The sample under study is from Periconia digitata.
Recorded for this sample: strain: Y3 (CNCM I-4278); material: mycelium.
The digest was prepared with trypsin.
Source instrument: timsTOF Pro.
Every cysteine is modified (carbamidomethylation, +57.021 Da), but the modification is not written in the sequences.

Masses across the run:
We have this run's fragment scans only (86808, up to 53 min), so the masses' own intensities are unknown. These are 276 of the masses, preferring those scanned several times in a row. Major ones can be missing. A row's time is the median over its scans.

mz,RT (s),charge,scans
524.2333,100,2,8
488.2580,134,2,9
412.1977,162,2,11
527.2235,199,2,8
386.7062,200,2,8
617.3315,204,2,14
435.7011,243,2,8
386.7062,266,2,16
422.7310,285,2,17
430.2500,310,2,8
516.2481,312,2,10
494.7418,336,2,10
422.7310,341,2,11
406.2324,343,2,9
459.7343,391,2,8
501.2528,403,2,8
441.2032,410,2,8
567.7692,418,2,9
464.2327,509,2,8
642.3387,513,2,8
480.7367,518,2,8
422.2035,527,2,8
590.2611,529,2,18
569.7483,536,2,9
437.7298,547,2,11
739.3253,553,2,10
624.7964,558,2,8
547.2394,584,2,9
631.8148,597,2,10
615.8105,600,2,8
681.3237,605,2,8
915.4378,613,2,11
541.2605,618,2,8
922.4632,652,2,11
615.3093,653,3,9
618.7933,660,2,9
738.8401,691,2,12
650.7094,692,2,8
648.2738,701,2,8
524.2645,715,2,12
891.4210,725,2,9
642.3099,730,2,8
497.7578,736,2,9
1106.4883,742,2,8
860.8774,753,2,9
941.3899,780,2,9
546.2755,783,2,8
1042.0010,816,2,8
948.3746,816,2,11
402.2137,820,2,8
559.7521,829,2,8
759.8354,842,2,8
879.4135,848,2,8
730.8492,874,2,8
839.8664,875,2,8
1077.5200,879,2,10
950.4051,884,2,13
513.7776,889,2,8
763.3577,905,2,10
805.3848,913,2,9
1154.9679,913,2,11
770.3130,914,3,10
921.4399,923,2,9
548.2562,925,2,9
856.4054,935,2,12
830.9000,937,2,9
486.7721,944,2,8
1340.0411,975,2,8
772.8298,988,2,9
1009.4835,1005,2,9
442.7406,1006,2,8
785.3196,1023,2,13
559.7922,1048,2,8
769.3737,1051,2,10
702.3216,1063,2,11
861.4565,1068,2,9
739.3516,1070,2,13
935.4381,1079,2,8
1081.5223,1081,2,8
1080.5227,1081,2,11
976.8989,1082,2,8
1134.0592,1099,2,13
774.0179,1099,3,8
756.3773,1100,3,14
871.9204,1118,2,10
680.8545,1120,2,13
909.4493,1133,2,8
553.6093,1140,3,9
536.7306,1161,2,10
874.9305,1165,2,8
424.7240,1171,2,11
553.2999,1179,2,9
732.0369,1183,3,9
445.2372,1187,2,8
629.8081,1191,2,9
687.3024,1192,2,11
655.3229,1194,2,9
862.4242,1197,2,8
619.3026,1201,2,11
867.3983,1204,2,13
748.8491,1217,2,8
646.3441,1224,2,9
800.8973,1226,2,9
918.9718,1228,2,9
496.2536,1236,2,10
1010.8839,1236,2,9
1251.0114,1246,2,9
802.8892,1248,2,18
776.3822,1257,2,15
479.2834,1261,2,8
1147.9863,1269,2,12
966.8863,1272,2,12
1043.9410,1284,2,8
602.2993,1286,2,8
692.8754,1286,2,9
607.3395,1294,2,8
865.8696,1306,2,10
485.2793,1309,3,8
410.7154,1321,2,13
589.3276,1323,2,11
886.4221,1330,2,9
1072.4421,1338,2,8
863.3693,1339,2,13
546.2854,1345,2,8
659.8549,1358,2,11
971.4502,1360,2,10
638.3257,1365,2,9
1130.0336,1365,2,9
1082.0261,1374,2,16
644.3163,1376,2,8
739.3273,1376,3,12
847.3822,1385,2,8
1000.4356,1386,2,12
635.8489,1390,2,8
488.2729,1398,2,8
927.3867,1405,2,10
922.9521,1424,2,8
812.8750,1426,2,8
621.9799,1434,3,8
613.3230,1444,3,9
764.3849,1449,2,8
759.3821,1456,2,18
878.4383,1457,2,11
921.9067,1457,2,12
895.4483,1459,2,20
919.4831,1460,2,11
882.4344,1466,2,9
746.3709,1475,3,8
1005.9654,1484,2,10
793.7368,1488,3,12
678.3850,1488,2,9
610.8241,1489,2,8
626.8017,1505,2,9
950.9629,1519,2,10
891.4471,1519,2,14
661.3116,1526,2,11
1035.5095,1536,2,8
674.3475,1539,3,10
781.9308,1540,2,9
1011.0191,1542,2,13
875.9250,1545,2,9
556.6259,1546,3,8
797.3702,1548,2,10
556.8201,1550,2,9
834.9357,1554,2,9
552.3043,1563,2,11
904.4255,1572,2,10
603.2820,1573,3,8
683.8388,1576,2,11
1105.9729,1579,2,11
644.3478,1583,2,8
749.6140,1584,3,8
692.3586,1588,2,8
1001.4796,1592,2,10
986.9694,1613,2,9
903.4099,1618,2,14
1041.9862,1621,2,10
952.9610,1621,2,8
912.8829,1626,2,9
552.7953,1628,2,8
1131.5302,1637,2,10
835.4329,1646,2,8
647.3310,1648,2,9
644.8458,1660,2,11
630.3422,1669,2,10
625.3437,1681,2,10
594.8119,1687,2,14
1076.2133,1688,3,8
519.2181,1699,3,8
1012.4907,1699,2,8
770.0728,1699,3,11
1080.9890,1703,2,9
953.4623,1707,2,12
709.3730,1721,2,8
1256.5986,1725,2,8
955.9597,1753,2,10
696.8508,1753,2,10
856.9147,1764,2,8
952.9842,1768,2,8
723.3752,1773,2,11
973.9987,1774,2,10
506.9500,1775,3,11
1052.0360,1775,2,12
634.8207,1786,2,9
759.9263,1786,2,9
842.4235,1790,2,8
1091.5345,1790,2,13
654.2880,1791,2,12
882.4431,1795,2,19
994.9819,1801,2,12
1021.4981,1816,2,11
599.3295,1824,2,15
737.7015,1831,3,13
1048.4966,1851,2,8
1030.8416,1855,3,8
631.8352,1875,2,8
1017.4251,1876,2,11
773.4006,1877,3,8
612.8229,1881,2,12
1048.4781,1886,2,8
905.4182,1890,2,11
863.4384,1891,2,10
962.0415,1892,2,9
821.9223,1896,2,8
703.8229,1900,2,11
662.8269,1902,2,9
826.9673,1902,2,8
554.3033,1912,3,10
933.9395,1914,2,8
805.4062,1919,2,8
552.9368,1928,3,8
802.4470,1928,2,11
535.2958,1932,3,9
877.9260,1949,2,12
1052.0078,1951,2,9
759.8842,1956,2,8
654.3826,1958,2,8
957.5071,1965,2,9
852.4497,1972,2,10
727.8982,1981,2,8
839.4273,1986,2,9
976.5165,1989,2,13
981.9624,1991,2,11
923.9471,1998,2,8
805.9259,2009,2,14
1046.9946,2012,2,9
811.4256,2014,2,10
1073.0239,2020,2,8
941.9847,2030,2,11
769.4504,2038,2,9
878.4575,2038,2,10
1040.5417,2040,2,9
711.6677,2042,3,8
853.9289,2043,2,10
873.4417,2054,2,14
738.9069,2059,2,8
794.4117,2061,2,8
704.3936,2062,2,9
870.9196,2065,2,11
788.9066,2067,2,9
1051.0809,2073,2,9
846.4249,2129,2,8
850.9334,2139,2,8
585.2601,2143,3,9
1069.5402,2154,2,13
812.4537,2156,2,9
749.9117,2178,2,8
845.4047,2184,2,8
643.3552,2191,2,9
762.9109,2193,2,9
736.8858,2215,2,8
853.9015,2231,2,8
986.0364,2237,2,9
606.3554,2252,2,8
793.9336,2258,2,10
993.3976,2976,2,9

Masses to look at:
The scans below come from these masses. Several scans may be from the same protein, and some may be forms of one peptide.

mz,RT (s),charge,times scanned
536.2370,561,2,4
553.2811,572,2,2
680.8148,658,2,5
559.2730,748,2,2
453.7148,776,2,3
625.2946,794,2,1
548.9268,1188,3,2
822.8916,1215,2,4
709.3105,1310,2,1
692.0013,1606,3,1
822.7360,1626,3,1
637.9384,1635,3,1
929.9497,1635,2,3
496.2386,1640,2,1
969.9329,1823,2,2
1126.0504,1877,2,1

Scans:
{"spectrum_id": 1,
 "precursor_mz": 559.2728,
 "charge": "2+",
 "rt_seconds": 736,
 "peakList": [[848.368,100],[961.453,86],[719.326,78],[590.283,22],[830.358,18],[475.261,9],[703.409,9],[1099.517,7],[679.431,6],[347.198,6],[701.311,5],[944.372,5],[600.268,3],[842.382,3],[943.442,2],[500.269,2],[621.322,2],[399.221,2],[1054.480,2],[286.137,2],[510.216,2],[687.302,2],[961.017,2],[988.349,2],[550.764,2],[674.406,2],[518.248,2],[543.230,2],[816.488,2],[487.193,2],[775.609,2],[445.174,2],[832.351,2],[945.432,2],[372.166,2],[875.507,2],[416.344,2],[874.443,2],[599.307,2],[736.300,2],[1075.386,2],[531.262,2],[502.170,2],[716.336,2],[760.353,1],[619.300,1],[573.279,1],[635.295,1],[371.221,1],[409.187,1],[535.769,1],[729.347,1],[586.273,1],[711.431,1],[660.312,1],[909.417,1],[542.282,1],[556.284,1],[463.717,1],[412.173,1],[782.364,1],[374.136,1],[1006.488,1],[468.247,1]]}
Identified fragments: y3 +ATR 347.198 | y4 +Q 475.261 | y5 +D 590.283 | y6 +E 719.326 | y7 +E 848.368 | y8 +L 961.453 | b4 399.221 | b8 842.382 | y6-18 701.311 | y7-18 830.358 | prec-17^2 550.764
Rank 1: GVLEEDQATR
Chance of being right: 99%
Protein: Uncharacterized protein (PDIGIT_LOCUS11551, A0A9W4UKQ1)

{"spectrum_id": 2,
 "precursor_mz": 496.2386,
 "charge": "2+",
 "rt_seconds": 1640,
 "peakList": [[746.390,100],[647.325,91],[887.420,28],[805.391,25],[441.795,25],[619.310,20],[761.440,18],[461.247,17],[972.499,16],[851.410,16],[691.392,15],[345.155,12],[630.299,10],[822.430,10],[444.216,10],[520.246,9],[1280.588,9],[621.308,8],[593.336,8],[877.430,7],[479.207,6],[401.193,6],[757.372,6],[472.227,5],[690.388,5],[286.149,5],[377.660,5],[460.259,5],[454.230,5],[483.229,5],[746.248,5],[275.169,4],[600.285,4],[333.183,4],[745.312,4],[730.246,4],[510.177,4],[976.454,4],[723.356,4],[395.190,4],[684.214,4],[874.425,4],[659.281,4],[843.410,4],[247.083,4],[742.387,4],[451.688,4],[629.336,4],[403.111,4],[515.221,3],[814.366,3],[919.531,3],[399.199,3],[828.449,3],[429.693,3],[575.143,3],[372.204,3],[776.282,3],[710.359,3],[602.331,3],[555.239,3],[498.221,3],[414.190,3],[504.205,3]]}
Identified fragments: y2 +QK 275.169 | y3 +W 461.247 | y4 +W 647.325 | y5 +V 746.390 | y6 +M 877.430 | b3 +NMV 345.155 | y3-17 444.216 | y4-17 630.299 | internal VWW 472.227 | internal VWWQ 600.285
Rank 1: NMVWWQK
Chance of being right: 90%
Protein: Uncharacterized protein (PDIGIT_LOCUS11551, A0A9W4UKQ1)

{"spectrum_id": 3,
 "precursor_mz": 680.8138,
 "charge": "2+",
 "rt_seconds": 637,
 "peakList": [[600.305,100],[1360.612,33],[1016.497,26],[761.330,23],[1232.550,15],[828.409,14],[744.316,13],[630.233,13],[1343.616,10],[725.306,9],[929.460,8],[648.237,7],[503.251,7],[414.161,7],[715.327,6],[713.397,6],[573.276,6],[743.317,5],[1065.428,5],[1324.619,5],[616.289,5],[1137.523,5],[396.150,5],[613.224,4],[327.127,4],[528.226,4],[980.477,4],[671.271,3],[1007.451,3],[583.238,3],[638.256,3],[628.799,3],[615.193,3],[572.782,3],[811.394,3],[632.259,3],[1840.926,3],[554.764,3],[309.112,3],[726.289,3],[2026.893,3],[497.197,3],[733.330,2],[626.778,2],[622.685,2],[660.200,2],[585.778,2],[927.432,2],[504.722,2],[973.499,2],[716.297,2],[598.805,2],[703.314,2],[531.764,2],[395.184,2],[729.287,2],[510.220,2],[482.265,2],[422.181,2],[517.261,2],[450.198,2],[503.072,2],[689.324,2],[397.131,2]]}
Identified fragments: y5 503.251 | y6 +P 600.305 | y7 +L 713.397 | y8 +D 828.409 | y9 +T 929.460 | y10 +S 1016.497 | y11^2 +Q 572.782 | y12^2 +S 616.289 | b6 648.237 | b7 +L 761.330 | y8-17 811.394 | b3-18 327.127 | b4-18 414.161 | b6-18 630.233 | b7-18 743.317 | b7-17 744.316 | a7 733.330
Rank 1: ESQSTDLPPSSGR
Chance of being right: 99%
Protein: Uncharacterized protein (PDIGIT_LOCUS5187, A0A9W4U9J2)

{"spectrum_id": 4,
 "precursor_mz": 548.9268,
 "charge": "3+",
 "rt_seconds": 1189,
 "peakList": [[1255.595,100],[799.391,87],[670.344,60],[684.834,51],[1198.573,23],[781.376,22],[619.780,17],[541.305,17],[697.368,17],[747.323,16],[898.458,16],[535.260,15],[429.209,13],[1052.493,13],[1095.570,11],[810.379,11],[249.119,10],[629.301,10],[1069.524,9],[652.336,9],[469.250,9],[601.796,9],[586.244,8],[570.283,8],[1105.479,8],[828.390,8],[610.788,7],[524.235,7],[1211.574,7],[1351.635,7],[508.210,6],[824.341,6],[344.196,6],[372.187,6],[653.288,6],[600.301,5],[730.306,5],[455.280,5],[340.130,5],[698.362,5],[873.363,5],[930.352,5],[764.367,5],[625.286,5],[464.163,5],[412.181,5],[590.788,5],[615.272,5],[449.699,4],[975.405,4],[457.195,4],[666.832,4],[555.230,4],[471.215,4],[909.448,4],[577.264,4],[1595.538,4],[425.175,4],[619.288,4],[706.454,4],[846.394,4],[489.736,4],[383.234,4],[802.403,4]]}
Identified fragments: y3 +HVK 383.234 | y5 +SA 541.305 | y6 +E 670.344 | y7 +E 799.391 | y8 +V 898.458 | y10 +GN 1069.524 | y10^2 535.260 | y11 +E 1198.573 | y12 +G 1255.595 | y13^2 +L 684.834 | b7 747.323 | b8 +V 846.394 | y6-18 652.336 | y7-18 781.376 | y10-17 1052.493 | y11-18^2 590.788 | y12-18^2 619.288 | y12-17^2 619.780 | y13-17 1351.635 | b3-18 372.187 | b4-18 429.209 | b6-18 615.272 | b7-17 730.306 | b8-18 828.390 | a2 249.119 | internal ESAH 425.175
Rank 1: EFLGEGNVEESAHVK
Chance of being right: 99%
Protein: Uncharacterized protein (PDIGIT_LOCUS5187, A0A9W4U9J2)

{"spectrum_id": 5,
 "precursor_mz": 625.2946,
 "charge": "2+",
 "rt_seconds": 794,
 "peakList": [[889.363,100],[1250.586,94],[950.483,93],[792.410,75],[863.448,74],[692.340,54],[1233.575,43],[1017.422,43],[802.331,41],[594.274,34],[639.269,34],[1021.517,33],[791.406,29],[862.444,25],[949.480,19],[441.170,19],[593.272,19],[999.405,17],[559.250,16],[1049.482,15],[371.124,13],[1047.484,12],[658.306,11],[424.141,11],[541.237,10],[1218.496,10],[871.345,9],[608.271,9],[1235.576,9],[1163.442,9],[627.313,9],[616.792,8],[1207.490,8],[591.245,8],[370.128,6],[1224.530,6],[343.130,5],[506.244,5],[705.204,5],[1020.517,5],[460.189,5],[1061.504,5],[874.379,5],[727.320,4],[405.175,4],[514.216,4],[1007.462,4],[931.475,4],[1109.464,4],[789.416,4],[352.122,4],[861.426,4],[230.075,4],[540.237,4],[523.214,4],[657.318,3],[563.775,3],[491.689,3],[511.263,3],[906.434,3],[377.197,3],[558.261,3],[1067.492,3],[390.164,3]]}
Identified fragments: y3 +ETK 377.197 | y4 +E 506.244 | y5 +S 593.272 | y6 +V 692.340 | y7 +V 791.406 | y8 +A 862.444 | y9 +S 949.480 | y10 +A 1020.517 | b2 +DN 230.075 | b6 558.261 | b7 +V 657.318 | y9-18 931.475 | b4-18 370.128 | b4-17 371.124 | b5-18 441.170 | b6-18 540.237 | b8-17 727.320 | prec-17^2 616.792
Rank 1: DNASAVVSEETK
Chance of being right: 99%
Protein: Uncharacterized protein (PDIGIT_LOCUS11551, A0A9W4UKQ1)

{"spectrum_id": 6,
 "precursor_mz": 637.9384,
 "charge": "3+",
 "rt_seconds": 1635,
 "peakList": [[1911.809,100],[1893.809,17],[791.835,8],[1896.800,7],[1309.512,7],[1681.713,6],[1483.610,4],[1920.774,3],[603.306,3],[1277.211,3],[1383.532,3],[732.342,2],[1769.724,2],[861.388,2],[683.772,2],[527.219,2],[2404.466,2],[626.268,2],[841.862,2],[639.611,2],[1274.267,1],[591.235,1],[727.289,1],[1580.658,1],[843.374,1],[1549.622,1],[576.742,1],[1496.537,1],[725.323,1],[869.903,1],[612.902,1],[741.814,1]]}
Identified fragments: y5 603.306 | y6 +E 732.342 | y7 +E 861.388 | y12 1383.532 | y13^2 +V 741.814 | b13 1309.512 | y7-18 843.374 | prec 1911.809
Rank 1: SGSVVVSPGLDEEGEIER, carrying an iron(III) ion in place of three protons (+52.911 Da) at an undetermined site
Chance of being right: 40%
Protein: Uncharacterized protein (PDIGIT_LOCUS5187, A0A9W4U9J2), if the peptide is right

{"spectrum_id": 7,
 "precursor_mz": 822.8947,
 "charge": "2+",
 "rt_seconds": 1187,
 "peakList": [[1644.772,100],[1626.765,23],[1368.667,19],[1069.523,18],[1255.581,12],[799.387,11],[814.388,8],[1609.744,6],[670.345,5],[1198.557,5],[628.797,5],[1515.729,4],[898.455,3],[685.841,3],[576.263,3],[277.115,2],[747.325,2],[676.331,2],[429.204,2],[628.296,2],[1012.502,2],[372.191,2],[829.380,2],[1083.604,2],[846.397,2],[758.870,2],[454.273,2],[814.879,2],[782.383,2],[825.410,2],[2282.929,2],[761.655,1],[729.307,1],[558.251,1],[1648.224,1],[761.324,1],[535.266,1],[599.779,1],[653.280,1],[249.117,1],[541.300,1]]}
The same neutral mass as scan 4, in a different charge state and at about the same time. The peaks in common include scan 4's y5, y6, y7, y8, y10, y10^2, y11 and y12.
Identified fragments: y4 454.273 | y5 +S 541.300 | y6 +E 670.345 | y7 +E 799.387 | y8 +V 898.455 | y9 +N 1012.502 | y10 +G 1069.523 | y10^2 535.266 | y11 +E 1198.557 | y11^2 599.779 | y12 +G 1255.581 | y12^2 628.296 | y13 +L 1368.667 | y14 +F 1515.729 | b2 +EF 277.115 | b5 +LGE 576.263 | b7 +GN 747.325 | b8 +V 846.397 | y13-17^2 676.331 | b3-18 372.191 | b4-18 429.204 | b5-18 558.251 | b7-18 729.307 | a2 249.117 | prec-17^2 814.388 | prec 1644.772
Rank 1: EFLGEGNVEESAHVK
Chance of being right: 99%
Protein: Uncharacterized protein (PDIGIT_LOCUS5187, A0A9W4U9J2)

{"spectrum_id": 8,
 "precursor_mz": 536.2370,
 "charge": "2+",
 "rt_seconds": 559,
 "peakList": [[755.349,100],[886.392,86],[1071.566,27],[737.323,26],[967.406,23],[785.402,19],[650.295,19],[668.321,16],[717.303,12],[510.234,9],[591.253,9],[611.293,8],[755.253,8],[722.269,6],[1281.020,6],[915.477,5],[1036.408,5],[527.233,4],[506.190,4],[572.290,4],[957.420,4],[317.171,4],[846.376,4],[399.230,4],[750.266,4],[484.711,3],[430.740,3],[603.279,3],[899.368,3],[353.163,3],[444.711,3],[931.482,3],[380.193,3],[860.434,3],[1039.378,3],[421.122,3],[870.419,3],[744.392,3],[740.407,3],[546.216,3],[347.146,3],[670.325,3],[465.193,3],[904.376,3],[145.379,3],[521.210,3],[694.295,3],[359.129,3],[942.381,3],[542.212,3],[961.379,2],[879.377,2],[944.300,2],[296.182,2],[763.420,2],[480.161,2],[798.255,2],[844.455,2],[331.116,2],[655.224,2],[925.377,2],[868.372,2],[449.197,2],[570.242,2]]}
Identified fragments: y5 611.293 | y6 +G 668.321 | y7 +S 755.349 | y8 +M 886.392 | y9 +A 957.420 | b9 925.377 | y8-18 868.372 | prec-18^2 527.233 | internal TEYA 465.193
Rank 1: NAMSGTEYAK
Chance of being right: 99%
Protein: Small EDRK-rich factor-like N-terminal domain-containing protein (PDIGIT_LOCUS11787, A0A9W4UM13)

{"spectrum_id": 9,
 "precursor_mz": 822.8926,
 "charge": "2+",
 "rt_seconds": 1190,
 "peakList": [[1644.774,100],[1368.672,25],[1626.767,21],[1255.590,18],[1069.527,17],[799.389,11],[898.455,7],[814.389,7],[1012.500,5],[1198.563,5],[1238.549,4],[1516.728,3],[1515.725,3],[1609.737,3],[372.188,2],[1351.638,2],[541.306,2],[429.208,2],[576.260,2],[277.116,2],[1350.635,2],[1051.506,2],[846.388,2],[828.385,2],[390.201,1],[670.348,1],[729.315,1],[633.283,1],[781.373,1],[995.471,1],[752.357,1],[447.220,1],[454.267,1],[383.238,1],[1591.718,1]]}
The same precursor as scan 7 and at about the same time. Shared peaks include that scan's y7, y8, y9, y10, y11, y12, y13 and y14.
Identified fragments: y3 +HVK 383.238 | y4 +A 454.267 | y5 +S 541.306 | y6 +E 670.348 | y7 +E 799.389 | y8 +V 898.455 | y9 +N 1012.500 | y10 +G 1069.527 | y11 +E 1198.563 | y12 +G 1255.590 | y13 +L 1368.672 | y14 +F 1515.725 | b2 +EF 277.116 | b3 +L 390.201 | b4 +G 447.220 | b5 +E 576.260 | b6 +G 633.283 | b8 +NV 846.388 | y7-18 781.373 | y9-17 995.471 | y10-18 1051.506 | y12-17 1238.549 | y13-18 1350.635 | y13-17 1351.638 | b3-18 372.188 | b4-18 429.208 | b7-18 729.315 | b8-18 828.385 | prec-17^2 814.389 | prec 1644.774 | y14 13C 1516.728
Rank 1: EFLGEGNVEESAHVK
Chance of being right: 99%
Protein: Uncharacterized protein (PDIGIT_LOCUS5187, A0A9W4U9J2)

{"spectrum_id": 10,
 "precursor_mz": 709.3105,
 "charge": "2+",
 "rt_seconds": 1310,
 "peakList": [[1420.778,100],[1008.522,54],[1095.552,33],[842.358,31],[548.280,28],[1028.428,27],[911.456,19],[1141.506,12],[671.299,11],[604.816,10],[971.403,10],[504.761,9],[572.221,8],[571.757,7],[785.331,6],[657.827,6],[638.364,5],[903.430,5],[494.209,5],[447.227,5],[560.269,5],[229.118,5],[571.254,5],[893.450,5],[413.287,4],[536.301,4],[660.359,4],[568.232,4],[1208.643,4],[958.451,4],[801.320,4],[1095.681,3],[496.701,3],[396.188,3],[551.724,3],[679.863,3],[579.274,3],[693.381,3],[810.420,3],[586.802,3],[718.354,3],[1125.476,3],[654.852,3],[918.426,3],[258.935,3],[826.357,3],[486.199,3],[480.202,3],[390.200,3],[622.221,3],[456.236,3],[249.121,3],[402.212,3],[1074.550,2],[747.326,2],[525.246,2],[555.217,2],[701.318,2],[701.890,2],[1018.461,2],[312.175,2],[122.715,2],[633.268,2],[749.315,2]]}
Compared with scan 4, the neutral mass is about 227.15 Da lighter. Recurring here: scan 4's b7. Shifted by that mass, divided by the ion's charge: scan 4's y8 to 671.299 (y6 here), y10 to 842.358 (y8 here), y11 to 971.403 (y9 here), y12 to 1028.428 (y10 here), y13^2 to 571.254 (y11^2 here).
Identified fragments: y5 572.221 | y6 +V 671.299 | y7 +N 785.331 | y8 +G 842.358 | y9 +E 971.403 | y9^2 486.199 | y10 +G 1028.428 | y11 +L 1141.506 | y11^2 571.254 | b3 +EFL 390.200 | b4 +G 447.227 | b7 +EGN 747.326 | a2 249.121
Rank 1: EFLGEGNVEESAH
Chance of being right: 99%
Protein: Uncharacterized protein (PDIGIT_LOCUS5187, A0A9W4U9J2)

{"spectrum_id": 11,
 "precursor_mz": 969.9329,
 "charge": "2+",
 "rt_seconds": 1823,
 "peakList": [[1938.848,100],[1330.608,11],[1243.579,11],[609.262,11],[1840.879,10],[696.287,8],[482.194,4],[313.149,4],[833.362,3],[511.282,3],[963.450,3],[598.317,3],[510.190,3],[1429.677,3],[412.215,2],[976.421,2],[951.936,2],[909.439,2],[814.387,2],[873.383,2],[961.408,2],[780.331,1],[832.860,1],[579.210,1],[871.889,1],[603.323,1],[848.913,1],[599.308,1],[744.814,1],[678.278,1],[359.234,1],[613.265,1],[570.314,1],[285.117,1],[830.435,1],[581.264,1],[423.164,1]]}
Identified fragments: y8 976.421 | y11 +PGL 1243.579 | y12 +S 1330.608 | y13 +V 1429.677 | b5 510.190 | b6 +V 609.262 | b7 +S 696.287 | b10 +PGL 963.450 | y16-98^2 848.913 | b4-98 313.149 | b5-98 412.215 | b6-98 511.282 | b7-98 598.317 | b7-18 678.278 | a6 581.264 | internal GS(+79.97)VV 423.164
Rank 1: SGS(+79.97)VVVSPGLDEEGEIER
Chance of being right: 60%
Next best: S(+79.97)GSVVVSPGLDEEGEIER - 25%
Positional isomers that this scan does not fully resolve.
Protein: Uncharacterized protein (PDIGIT_LOCUS5187, A0A9W4U9J2)

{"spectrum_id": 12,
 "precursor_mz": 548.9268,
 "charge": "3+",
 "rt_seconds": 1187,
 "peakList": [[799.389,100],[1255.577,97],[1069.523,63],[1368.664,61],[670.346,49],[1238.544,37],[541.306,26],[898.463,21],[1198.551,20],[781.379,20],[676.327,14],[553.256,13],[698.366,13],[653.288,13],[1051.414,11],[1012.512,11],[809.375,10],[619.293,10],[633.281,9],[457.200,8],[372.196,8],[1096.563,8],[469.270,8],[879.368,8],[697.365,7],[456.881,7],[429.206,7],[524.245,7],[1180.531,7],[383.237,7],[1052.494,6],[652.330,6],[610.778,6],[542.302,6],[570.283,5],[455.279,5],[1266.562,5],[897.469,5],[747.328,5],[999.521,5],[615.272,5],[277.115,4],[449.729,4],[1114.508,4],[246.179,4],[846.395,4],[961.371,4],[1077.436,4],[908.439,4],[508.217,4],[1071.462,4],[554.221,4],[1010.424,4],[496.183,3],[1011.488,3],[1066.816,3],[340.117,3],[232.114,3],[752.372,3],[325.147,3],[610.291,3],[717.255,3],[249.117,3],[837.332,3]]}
Same precursor as scan 4 and at about the same time. The peaks in common include that scan's y3, y5, y6, y7, y8, y10, y11 and y12.
Identified fragments: y2 +VK 246.179 | y3 +H 383.237 | y5 +SA 541.306 | y6 +E 670.346 | y7 +E 799.389 | y8 +V 898.463 | y8^2 449.729 | y9 +N 1012.512 | y10 +G 1069.523 | y11 +E 1198.551 | y12 +G 1255.577 | y13 +L 1368.664 | b2 +EF 277.115 | b6 633.281 | b7 +N 747.328 | b8 +V 846.395 | y6-18 652.330 | y7-18 781.379 | y10-17 1052.494 | y11-18 1180.531 | y12-17 1238.544 | y12-18^2 619.293 | y13-17^2 676.327 | b3-18 372.196 | b4-18 429.206 | b6-18 615.272 | a2 249.117
Rank 1: EFLGEGNVEESAHVK
Chance of being right: 99%
Protein: Uncharacterized protein (PDIGIT_LOCUS5187, A0A9W4U9J2)

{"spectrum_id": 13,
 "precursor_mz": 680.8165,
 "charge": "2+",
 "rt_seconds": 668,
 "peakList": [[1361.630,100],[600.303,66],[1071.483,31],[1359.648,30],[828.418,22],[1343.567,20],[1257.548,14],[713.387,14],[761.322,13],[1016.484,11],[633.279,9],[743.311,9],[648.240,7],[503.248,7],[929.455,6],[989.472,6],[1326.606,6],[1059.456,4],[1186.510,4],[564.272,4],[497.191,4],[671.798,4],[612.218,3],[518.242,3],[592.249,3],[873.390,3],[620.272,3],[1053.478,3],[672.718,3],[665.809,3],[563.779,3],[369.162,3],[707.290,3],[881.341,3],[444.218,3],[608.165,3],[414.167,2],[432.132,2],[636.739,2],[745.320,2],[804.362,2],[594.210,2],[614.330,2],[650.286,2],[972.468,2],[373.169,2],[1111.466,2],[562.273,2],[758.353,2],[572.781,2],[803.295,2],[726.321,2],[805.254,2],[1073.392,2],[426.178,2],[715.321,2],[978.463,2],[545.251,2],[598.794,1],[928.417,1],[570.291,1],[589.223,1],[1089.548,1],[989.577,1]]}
Same precursor as scan 3. The peaks in common include scan 3's b7, y5, y6, y7, y8, y9, y10 and y11^2.
Identified fragments: y5 503.248 | y6 +P 600.303 | y7 +L 713.387 | y8 +D 828.418 | y9 +T 929.455 | y10 +S 1016.484 | y11^2 +Q 572.781 | b6 648.240 | b7 +L 761.322 | b12 1186.510 | y11-18^2 563.779 | y11-17^2 564.272 | b7-18 743.311 | b11-18 1111.466 | prec-18^2 671.798
Rank 1: ESQSTDLPPSSGR
Chance of being right: 99%
Protein: Uncharacterized protein (PDIGIT_LOCUS5187, A0A9W4U9J2)

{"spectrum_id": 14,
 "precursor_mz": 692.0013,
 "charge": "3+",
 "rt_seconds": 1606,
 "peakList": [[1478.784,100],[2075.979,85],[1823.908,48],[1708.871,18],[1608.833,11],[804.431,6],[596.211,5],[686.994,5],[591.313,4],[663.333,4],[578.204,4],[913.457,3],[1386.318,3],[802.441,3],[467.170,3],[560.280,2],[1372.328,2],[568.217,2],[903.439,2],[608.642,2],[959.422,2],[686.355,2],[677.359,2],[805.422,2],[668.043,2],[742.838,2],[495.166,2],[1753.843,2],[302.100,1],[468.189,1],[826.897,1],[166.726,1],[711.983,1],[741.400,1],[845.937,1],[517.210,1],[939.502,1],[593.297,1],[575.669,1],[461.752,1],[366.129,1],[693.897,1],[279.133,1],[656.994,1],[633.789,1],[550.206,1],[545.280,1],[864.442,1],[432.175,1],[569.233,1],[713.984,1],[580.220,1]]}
Identified fragments: y8 802.441 | y9 +H 939.502 | y11^2 +LE 591.313 | y14 +PSI 1478.784 | y15^2 +E 804.431 | y16 +T 1708.871 | y17 +D 1823.908 | y17^3 608.642 | b3 +SYD 366.129 | b4 +T 467.170 | b5 +E 596.211 | y16-18^2 845.937 | y17-18^2 903.439 | b5-18 578.204 | b15-18^2 826.897 | internal PSILEH 677.359
Rank 1: SYDTEPSILEHPITSSAAR
Chance of being right: 90%
Protein: Uncharacterized protein (PDIGIT_LOCUS11551, A0A9W4UKQ1)

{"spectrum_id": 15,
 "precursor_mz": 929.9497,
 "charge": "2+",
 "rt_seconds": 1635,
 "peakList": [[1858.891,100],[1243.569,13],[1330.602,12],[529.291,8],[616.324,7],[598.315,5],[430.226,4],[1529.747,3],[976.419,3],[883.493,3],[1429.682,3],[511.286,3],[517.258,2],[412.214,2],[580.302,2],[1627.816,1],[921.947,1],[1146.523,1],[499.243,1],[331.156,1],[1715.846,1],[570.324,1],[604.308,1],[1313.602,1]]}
Identified fragments: y8 976.419 | y10 +GL 1146.523 | y11 +P 1243.569 | y12 +S 1330.602 | y13 +V 1429.682 | y15 +VV 1627.816 | b4 331.156 | b5 +V 430.226 | b6 +V 529.291 | b7 +S 616.324 | b10 +PGL 883.493 | b14 1313.602 | b5-18 412.214 | b6-18 511.286 | b7-18 598.315 | prec 1858.891
Rank 1: SGSVVVSPGLDEEGEIER
Chance of being right: 90%
Protein: Uncharacterized protein (PDIGIT_LOCUS5187, A0A9W4U9J2)

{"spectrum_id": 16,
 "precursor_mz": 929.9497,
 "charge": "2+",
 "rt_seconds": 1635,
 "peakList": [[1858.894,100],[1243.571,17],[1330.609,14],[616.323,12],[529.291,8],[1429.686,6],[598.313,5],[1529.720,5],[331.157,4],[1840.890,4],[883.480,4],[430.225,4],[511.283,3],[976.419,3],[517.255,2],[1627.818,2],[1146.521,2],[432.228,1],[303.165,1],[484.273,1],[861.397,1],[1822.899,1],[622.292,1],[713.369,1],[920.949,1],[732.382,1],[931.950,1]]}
Same precursor as scan 15 and at about the same time. The peaks in common include that scan's b7, b10, y8, y10, y11, y12, y13 and y15.
Identified fragments: y7 861.397 | y8 +D 976.419 | y10 +GL 1146.521 | y11 +P 1243.571 | y11^2 622.292 | y12 +S 1330.609 | y13 +V 1429.686 | y15 +VV 1627.818 | b4 331.157 | b5 +V 430.225 | b6 +V 529.291 | b7 +S 616.323 | b8 +P 713.369 | b10 +GL 883.480 | b6-18 511.283 | b7-18 598.313 | a4 303.165 | prec-18^2 920.949 | prec 1858.894
Rank 1: SGSVVVSPGLDEEGEIER
Chance of being right: 90%
Protein: Uncharacterized protein (PDIGIT_LOCUS5187, A0A9W4U9J2)

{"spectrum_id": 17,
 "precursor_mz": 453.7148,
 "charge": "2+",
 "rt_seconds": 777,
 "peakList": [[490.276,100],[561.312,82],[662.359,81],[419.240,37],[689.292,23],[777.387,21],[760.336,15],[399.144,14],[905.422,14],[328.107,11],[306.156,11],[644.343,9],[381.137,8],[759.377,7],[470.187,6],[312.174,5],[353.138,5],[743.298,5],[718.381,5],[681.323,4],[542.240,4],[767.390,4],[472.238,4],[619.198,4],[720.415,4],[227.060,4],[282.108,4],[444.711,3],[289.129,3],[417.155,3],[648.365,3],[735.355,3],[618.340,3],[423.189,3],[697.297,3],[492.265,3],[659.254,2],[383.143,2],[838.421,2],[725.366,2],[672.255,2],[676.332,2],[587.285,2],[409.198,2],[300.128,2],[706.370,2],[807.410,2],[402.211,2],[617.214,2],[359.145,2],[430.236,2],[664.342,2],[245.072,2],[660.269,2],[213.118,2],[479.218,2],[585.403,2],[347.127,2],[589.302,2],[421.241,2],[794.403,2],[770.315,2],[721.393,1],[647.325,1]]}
Identified fragments: y2 +MR 306.156 | y3 +I 419.240 | y4 +A 490.276 | y5 +A 561.312 | y6 +T 662.359 | y7 +D 777.387 | b2 +ED 245.072 | b4 +TA 417.155 | y2-17 289.129 | y3-17 402.211 | y6-18 644.343 | y7-18 759.377 | b3-18 328.107 | b4-18 399.144 | b5-18 470.187 | prec-18^2 444.711
Rank 1: EDTAAIMR
Chance of being right: 99%
Protein: Small EDRK-rich factor-like N-terminal domain-containing protein (PDIGIT_LOCUS11787, A0A9W4UM13)

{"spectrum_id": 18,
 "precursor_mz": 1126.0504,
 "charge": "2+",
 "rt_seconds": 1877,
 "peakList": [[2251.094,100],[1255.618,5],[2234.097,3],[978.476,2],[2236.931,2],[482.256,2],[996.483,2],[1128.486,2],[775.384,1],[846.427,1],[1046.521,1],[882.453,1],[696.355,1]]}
Identified fragments: y7 775.384 | y8 +A 846.427 | y12 1255.618 | b5 482.256 | b7 +VD 696.355 | b9 +VS 882.453 | b10 +N 996.483 | b10-18 978.476 | prec 2251.094
Rank 1: DPGVIVDVSNPNPTAEEVEAAK
Chance of being right: 90%
Protein: Uncharacterized protein (PDIGIT_LOCUS5187, A0A9W4U9J2)

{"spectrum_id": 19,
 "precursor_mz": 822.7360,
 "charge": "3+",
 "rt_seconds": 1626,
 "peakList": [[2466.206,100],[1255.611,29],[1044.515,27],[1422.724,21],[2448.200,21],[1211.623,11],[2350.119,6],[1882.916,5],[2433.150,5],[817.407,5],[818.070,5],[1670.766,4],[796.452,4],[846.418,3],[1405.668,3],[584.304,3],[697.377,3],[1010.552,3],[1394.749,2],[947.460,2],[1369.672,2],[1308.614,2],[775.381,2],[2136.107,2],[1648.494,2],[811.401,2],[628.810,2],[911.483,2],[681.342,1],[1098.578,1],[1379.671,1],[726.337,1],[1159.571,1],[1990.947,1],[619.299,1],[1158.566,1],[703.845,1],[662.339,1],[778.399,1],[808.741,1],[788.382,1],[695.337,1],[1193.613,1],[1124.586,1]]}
Relative to scan 18, this peptide measures about 215.10 Da heavier. Recurring here: that scan's y7, y8 and y12.
Identified fragments: y7 775.381 | y8 +A 846.418 | y9 +T 947.460 | y10 +P 1044.515 | y11 +N 1158.566 | y12 +P 1255.611 | y13 +N 1369.672 | y15^2 +VS 778.399 | y16 +D 1670.766 | y18 +IV 1882.916 | y21 +PGV 2136.107 | b6 584.304 | b7 +I 697.377 | b8 +V 796.452 | b9 +D 911.483 | b10 +V 1010.552 | b12 +SN 1211.623 | b14 +PN 1422.724 | y12-18^2 619.299 | b12-18 1193.613 | b14-17 1405.668 | y11 13C 1159.571
Rank 1: SKDPGVIVDVSNPNPTAEEVEAAK
Chance of being right: 99%
Protein: Uncharacterized protein (PDIGIT_LOCUS5187, A0A9W4U9J2)

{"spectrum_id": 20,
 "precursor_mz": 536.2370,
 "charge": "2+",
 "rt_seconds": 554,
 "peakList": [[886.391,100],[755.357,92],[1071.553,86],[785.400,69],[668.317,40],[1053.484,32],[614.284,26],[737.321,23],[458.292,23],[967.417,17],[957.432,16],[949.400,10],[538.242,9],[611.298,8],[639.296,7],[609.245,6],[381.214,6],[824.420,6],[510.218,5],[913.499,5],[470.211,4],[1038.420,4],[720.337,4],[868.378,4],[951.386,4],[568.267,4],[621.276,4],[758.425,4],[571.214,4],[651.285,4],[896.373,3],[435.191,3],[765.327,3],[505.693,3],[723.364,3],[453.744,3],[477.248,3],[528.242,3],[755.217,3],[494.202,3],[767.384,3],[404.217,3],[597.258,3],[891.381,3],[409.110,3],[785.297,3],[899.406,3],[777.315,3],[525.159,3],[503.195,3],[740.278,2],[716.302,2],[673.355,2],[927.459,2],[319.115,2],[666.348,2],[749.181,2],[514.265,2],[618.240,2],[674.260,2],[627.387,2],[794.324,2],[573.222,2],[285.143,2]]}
The same precursor as scan 8 and at about the same time. The peaks in common include scan 8's y5, y6, y7, y8 and y9.
Identified fragments: y3 +YAK 381.214 | y5 +TE 611.298 | y6 +G 668.317 | y7 +S 755.357 | y8 +M 886.391 | y9 +A 957.432 | y6-17 651.285 | y8-18 868.378 | y8-17^2 435.191 | y9-18^2 470.211
Rank 1: NAMSGTEYAK
Chance of being right: 99%
Protein: Small EDRK-rich factor-like N-terminal domain-containing protein (PDIGIT_LOCUS11787, A0A9W4UM13)

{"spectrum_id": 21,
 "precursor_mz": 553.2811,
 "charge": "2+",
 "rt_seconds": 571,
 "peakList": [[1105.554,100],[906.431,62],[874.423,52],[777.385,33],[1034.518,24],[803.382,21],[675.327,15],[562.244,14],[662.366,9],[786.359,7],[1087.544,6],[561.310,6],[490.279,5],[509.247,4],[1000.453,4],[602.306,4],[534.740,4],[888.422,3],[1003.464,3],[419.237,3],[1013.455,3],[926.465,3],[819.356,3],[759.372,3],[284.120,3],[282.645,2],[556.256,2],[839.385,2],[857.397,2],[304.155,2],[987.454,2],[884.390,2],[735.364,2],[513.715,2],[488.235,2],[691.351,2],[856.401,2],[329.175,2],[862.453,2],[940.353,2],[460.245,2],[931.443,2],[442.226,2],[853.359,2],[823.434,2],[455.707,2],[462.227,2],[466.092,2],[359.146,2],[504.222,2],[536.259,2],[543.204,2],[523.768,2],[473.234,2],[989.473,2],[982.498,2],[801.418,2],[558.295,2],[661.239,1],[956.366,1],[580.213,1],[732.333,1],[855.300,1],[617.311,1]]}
Relative to scan 17, this peptide measures about 199.13 Da heavier. Shared peaks include that scan's y3, y4, y5, y6 and y7.
Identified fragments: y3 +IMR 419.237 | y4 +A 490.279 | y5 +A 561.310 | y6 +T 662.366 | y7 +D 777.385 | y8 +E 906.431 | y9 +K 1034.518 | b3 +AKE 329.175 | b9 931.443 | y7-18 759.372 | y8-18 888.422 | y9-17^2 509.247 | prec 1105.554
Rank 1: AKEDTAAIMR
Chance of being right: 99%
Protein: Small EDRK-rich factor-like N-terminal domain-containing protein (PDIGIT_LOCUS11787, A0A9W4UM13)
Probable co-eluting peptide: TEAQIEEER (2+, m/z 552.76): y4 562.244 | y5 675.327 | y6 803.382 | y7 874.423 | y8 1003.464

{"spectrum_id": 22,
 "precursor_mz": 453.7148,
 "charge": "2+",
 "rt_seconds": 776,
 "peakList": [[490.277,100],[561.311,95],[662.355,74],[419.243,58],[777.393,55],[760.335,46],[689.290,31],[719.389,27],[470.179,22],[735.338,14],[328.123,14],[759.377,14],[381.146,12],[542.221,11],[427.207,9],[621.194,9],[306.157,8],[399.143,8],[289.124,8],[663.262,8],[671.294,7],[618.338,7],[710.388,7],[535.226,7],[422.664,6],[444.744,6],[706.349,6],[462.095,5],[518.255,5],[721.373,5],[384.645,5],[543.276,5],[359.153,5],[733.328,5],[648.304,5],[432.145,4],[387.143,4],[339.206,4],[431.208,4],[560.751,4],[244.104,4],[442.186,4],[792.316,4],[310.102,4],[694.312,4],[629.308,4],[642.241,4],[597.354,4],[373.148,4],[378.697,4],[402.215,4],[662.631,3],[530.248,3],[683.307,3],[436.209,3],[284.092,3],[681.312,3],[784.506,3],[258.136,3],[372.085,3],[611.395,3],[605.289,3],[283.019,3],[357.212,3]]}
The same precursor as scan 17 and at about the same time. Shared peaks include scan 17's y2, y3, y4, y5, y6 and y7.
Identified fragments: y2 +MR 306.157 | y3 +I 419.243 | y4 +A 490.277 | y5 +A 561.311 | y6 +T 662.355 | y7 +D 777.393 | y3-17 402.215 | y7-18 759.377 | b4-18 399.143 | b5-18 470.179 | internal TAAI 357.212 | internal DTAA 359.153
Rank 1: EDTAAIMR
Chance of being right: 99%
Protein: Small EDRK-rich factor-like N-terminal domain-containing protein (PDIGIT_LOCUS11787, A0A9W4UM13)

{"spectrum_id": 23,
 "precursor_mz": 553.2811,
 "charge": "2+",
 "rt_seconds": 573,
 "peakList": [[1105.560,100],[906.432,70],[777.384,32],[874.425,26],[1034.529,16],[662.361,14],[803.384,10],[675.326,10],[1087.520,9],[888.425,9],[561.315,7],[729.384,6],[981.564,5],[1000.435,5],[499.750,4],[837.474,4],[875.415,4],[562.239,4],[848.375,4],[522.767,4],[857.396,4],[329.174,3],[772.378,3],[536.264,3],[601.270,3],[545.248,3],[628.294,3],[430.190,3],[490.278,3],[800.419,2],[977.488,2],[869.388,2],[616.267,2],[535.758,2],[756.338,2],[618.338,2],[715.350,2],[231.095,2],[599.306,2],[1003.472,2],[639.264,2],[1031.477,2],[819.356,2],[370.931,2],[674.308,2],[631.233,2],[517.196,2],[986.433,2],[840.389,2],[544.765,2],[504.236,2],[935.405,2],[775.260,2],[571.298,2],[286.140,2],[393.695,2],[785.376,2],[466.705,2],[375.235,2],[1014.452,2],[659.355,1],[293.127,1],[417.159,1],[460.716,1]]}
The same precursor as scan 21 and at about the same time. Shared peaks include that scan's b3, y4, y5, y6, y7, y8 and y9.
Identified fragments: y4 490.278 | y5 +A 561.315 | y6 +T 662.361 | y7 +D 777.384 | y8 +E 906.432 | y9 +K 1034.529 | b3 +AKE 329.174 | b5 +DT 545.248 | b8 +AAI 800.419 | y8-18 888.425 | prec-17^2 544.765 | prec 1105.560 | internal EDTA 417.159
Rank 1: AKEDTAAIMR
Chance of being right: 99%
Protein: Small EDRK-rich factor-like N-terminal domain-containing protein (PDIGIT_LOCUS11787, A0A9W4UM13)
Probable co-eluting peptide: TEAQIEEER (2+, m/z 552.76): b2 231.095 | b4 430.190 | y5 675.326 | y6 803.384 | y7 874.425

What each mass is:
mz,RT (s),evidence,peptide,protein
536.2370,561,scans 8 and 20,NAMSGTEYAK,Small EDRK-rich factor-like N-terminal domain-containing protein (A0A9W4UM13)
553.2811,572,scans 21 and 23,AKEDTAAIMR,Small EDRK-rich factor-like N-terminal domain-containing protein (A0A9W4UM13)
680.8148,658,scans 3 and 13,ESQSTDLPPSSGR,Uncharacterized protein (A0A9W4U9J2)
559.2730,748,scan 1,GVLEEDQATR,Uncharacterized protein (A0A9W4UKQ1)
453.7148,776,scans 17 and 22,EDTAAIMR,Small EDRK-rich factor-like N-terminal domain-containing protein (A0A9W4UM13)
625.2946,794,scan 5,DNASAVVSEETK,Uncharacterized protein (A0A9W4UKQ1)
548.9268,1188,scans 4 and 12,EFLGEGNVEESAHVK,Uncharacterized protein (A0A9W4U9J2)
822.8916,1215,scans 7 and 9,EFLGEGNVEESAHVK,Uncharacterized protein (A0A9W4U9J2)
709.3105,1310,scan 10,EFLGEGNVEESAH,Uncharacterized protein (A0A9W4U9J2)
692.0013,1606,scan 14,SYDTEPSILEHPITSSAAR,Uncharacterized protein (A0A9W4UKQ1)
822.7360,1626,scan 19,SKDPGVIVDVSNPNPTAEEVEAAK,Uncharacterized protein (A0A9W4U9J2)
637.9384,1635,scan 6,"SGSVVVSPGLDEEGEIER plus an iron(III) ion in place of three protons (+52.911 Da), site not determined (only a guess)","Uncharacterized protein (A0A9W4U9J2), if the peptide is right"
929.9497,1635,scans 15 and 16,SGSVVVSPGLDEEGEIER,Uncharacterized protein (A0A9W4U9J2)
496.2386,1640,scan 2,NMVWWQK,Uncharacterized protein (A0A9W4UKQ1)
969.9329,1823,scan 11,SGS(+79.97)VVVSPGLDEEGEIER (site uncertain),Uncharacterized protein (A0A9W4U9J2)
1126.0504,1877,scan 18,DPGVIVDVSNPNPTAEEVEAAK,Uncharacterized protein (A0A9W4U9J2)

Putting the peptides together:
- Scans 1, 2, 5 and 14: 4 peptides of Uncharacterized protein (PDIGIT_LOCUS11551, A0A9W4UKQ1). These scans cover residues 69-87, 408-426 and 592-601 of its 912 residues.
- Scans 3, 4, 7, 9, 10, 11, 12, 13, 15, 16, 18 and 19: 6 peptides of Uncharacterized protein (PDIGIT_LOCUS5187, A0A9W4U9J2). These scans cover residues 71-83, 86-118 and 129-152 of its 168 residues. Scan 6 may belong here too.
- Scans 8, 17, 20, 21, 22 and 23: 3 peptides of Small EDRK-rich factor-like N-terminal domain-containing protein (PDIGIT_LOCUS11787, A0A9W4UM13). These scans cover residues 25-44 of its 66 residues.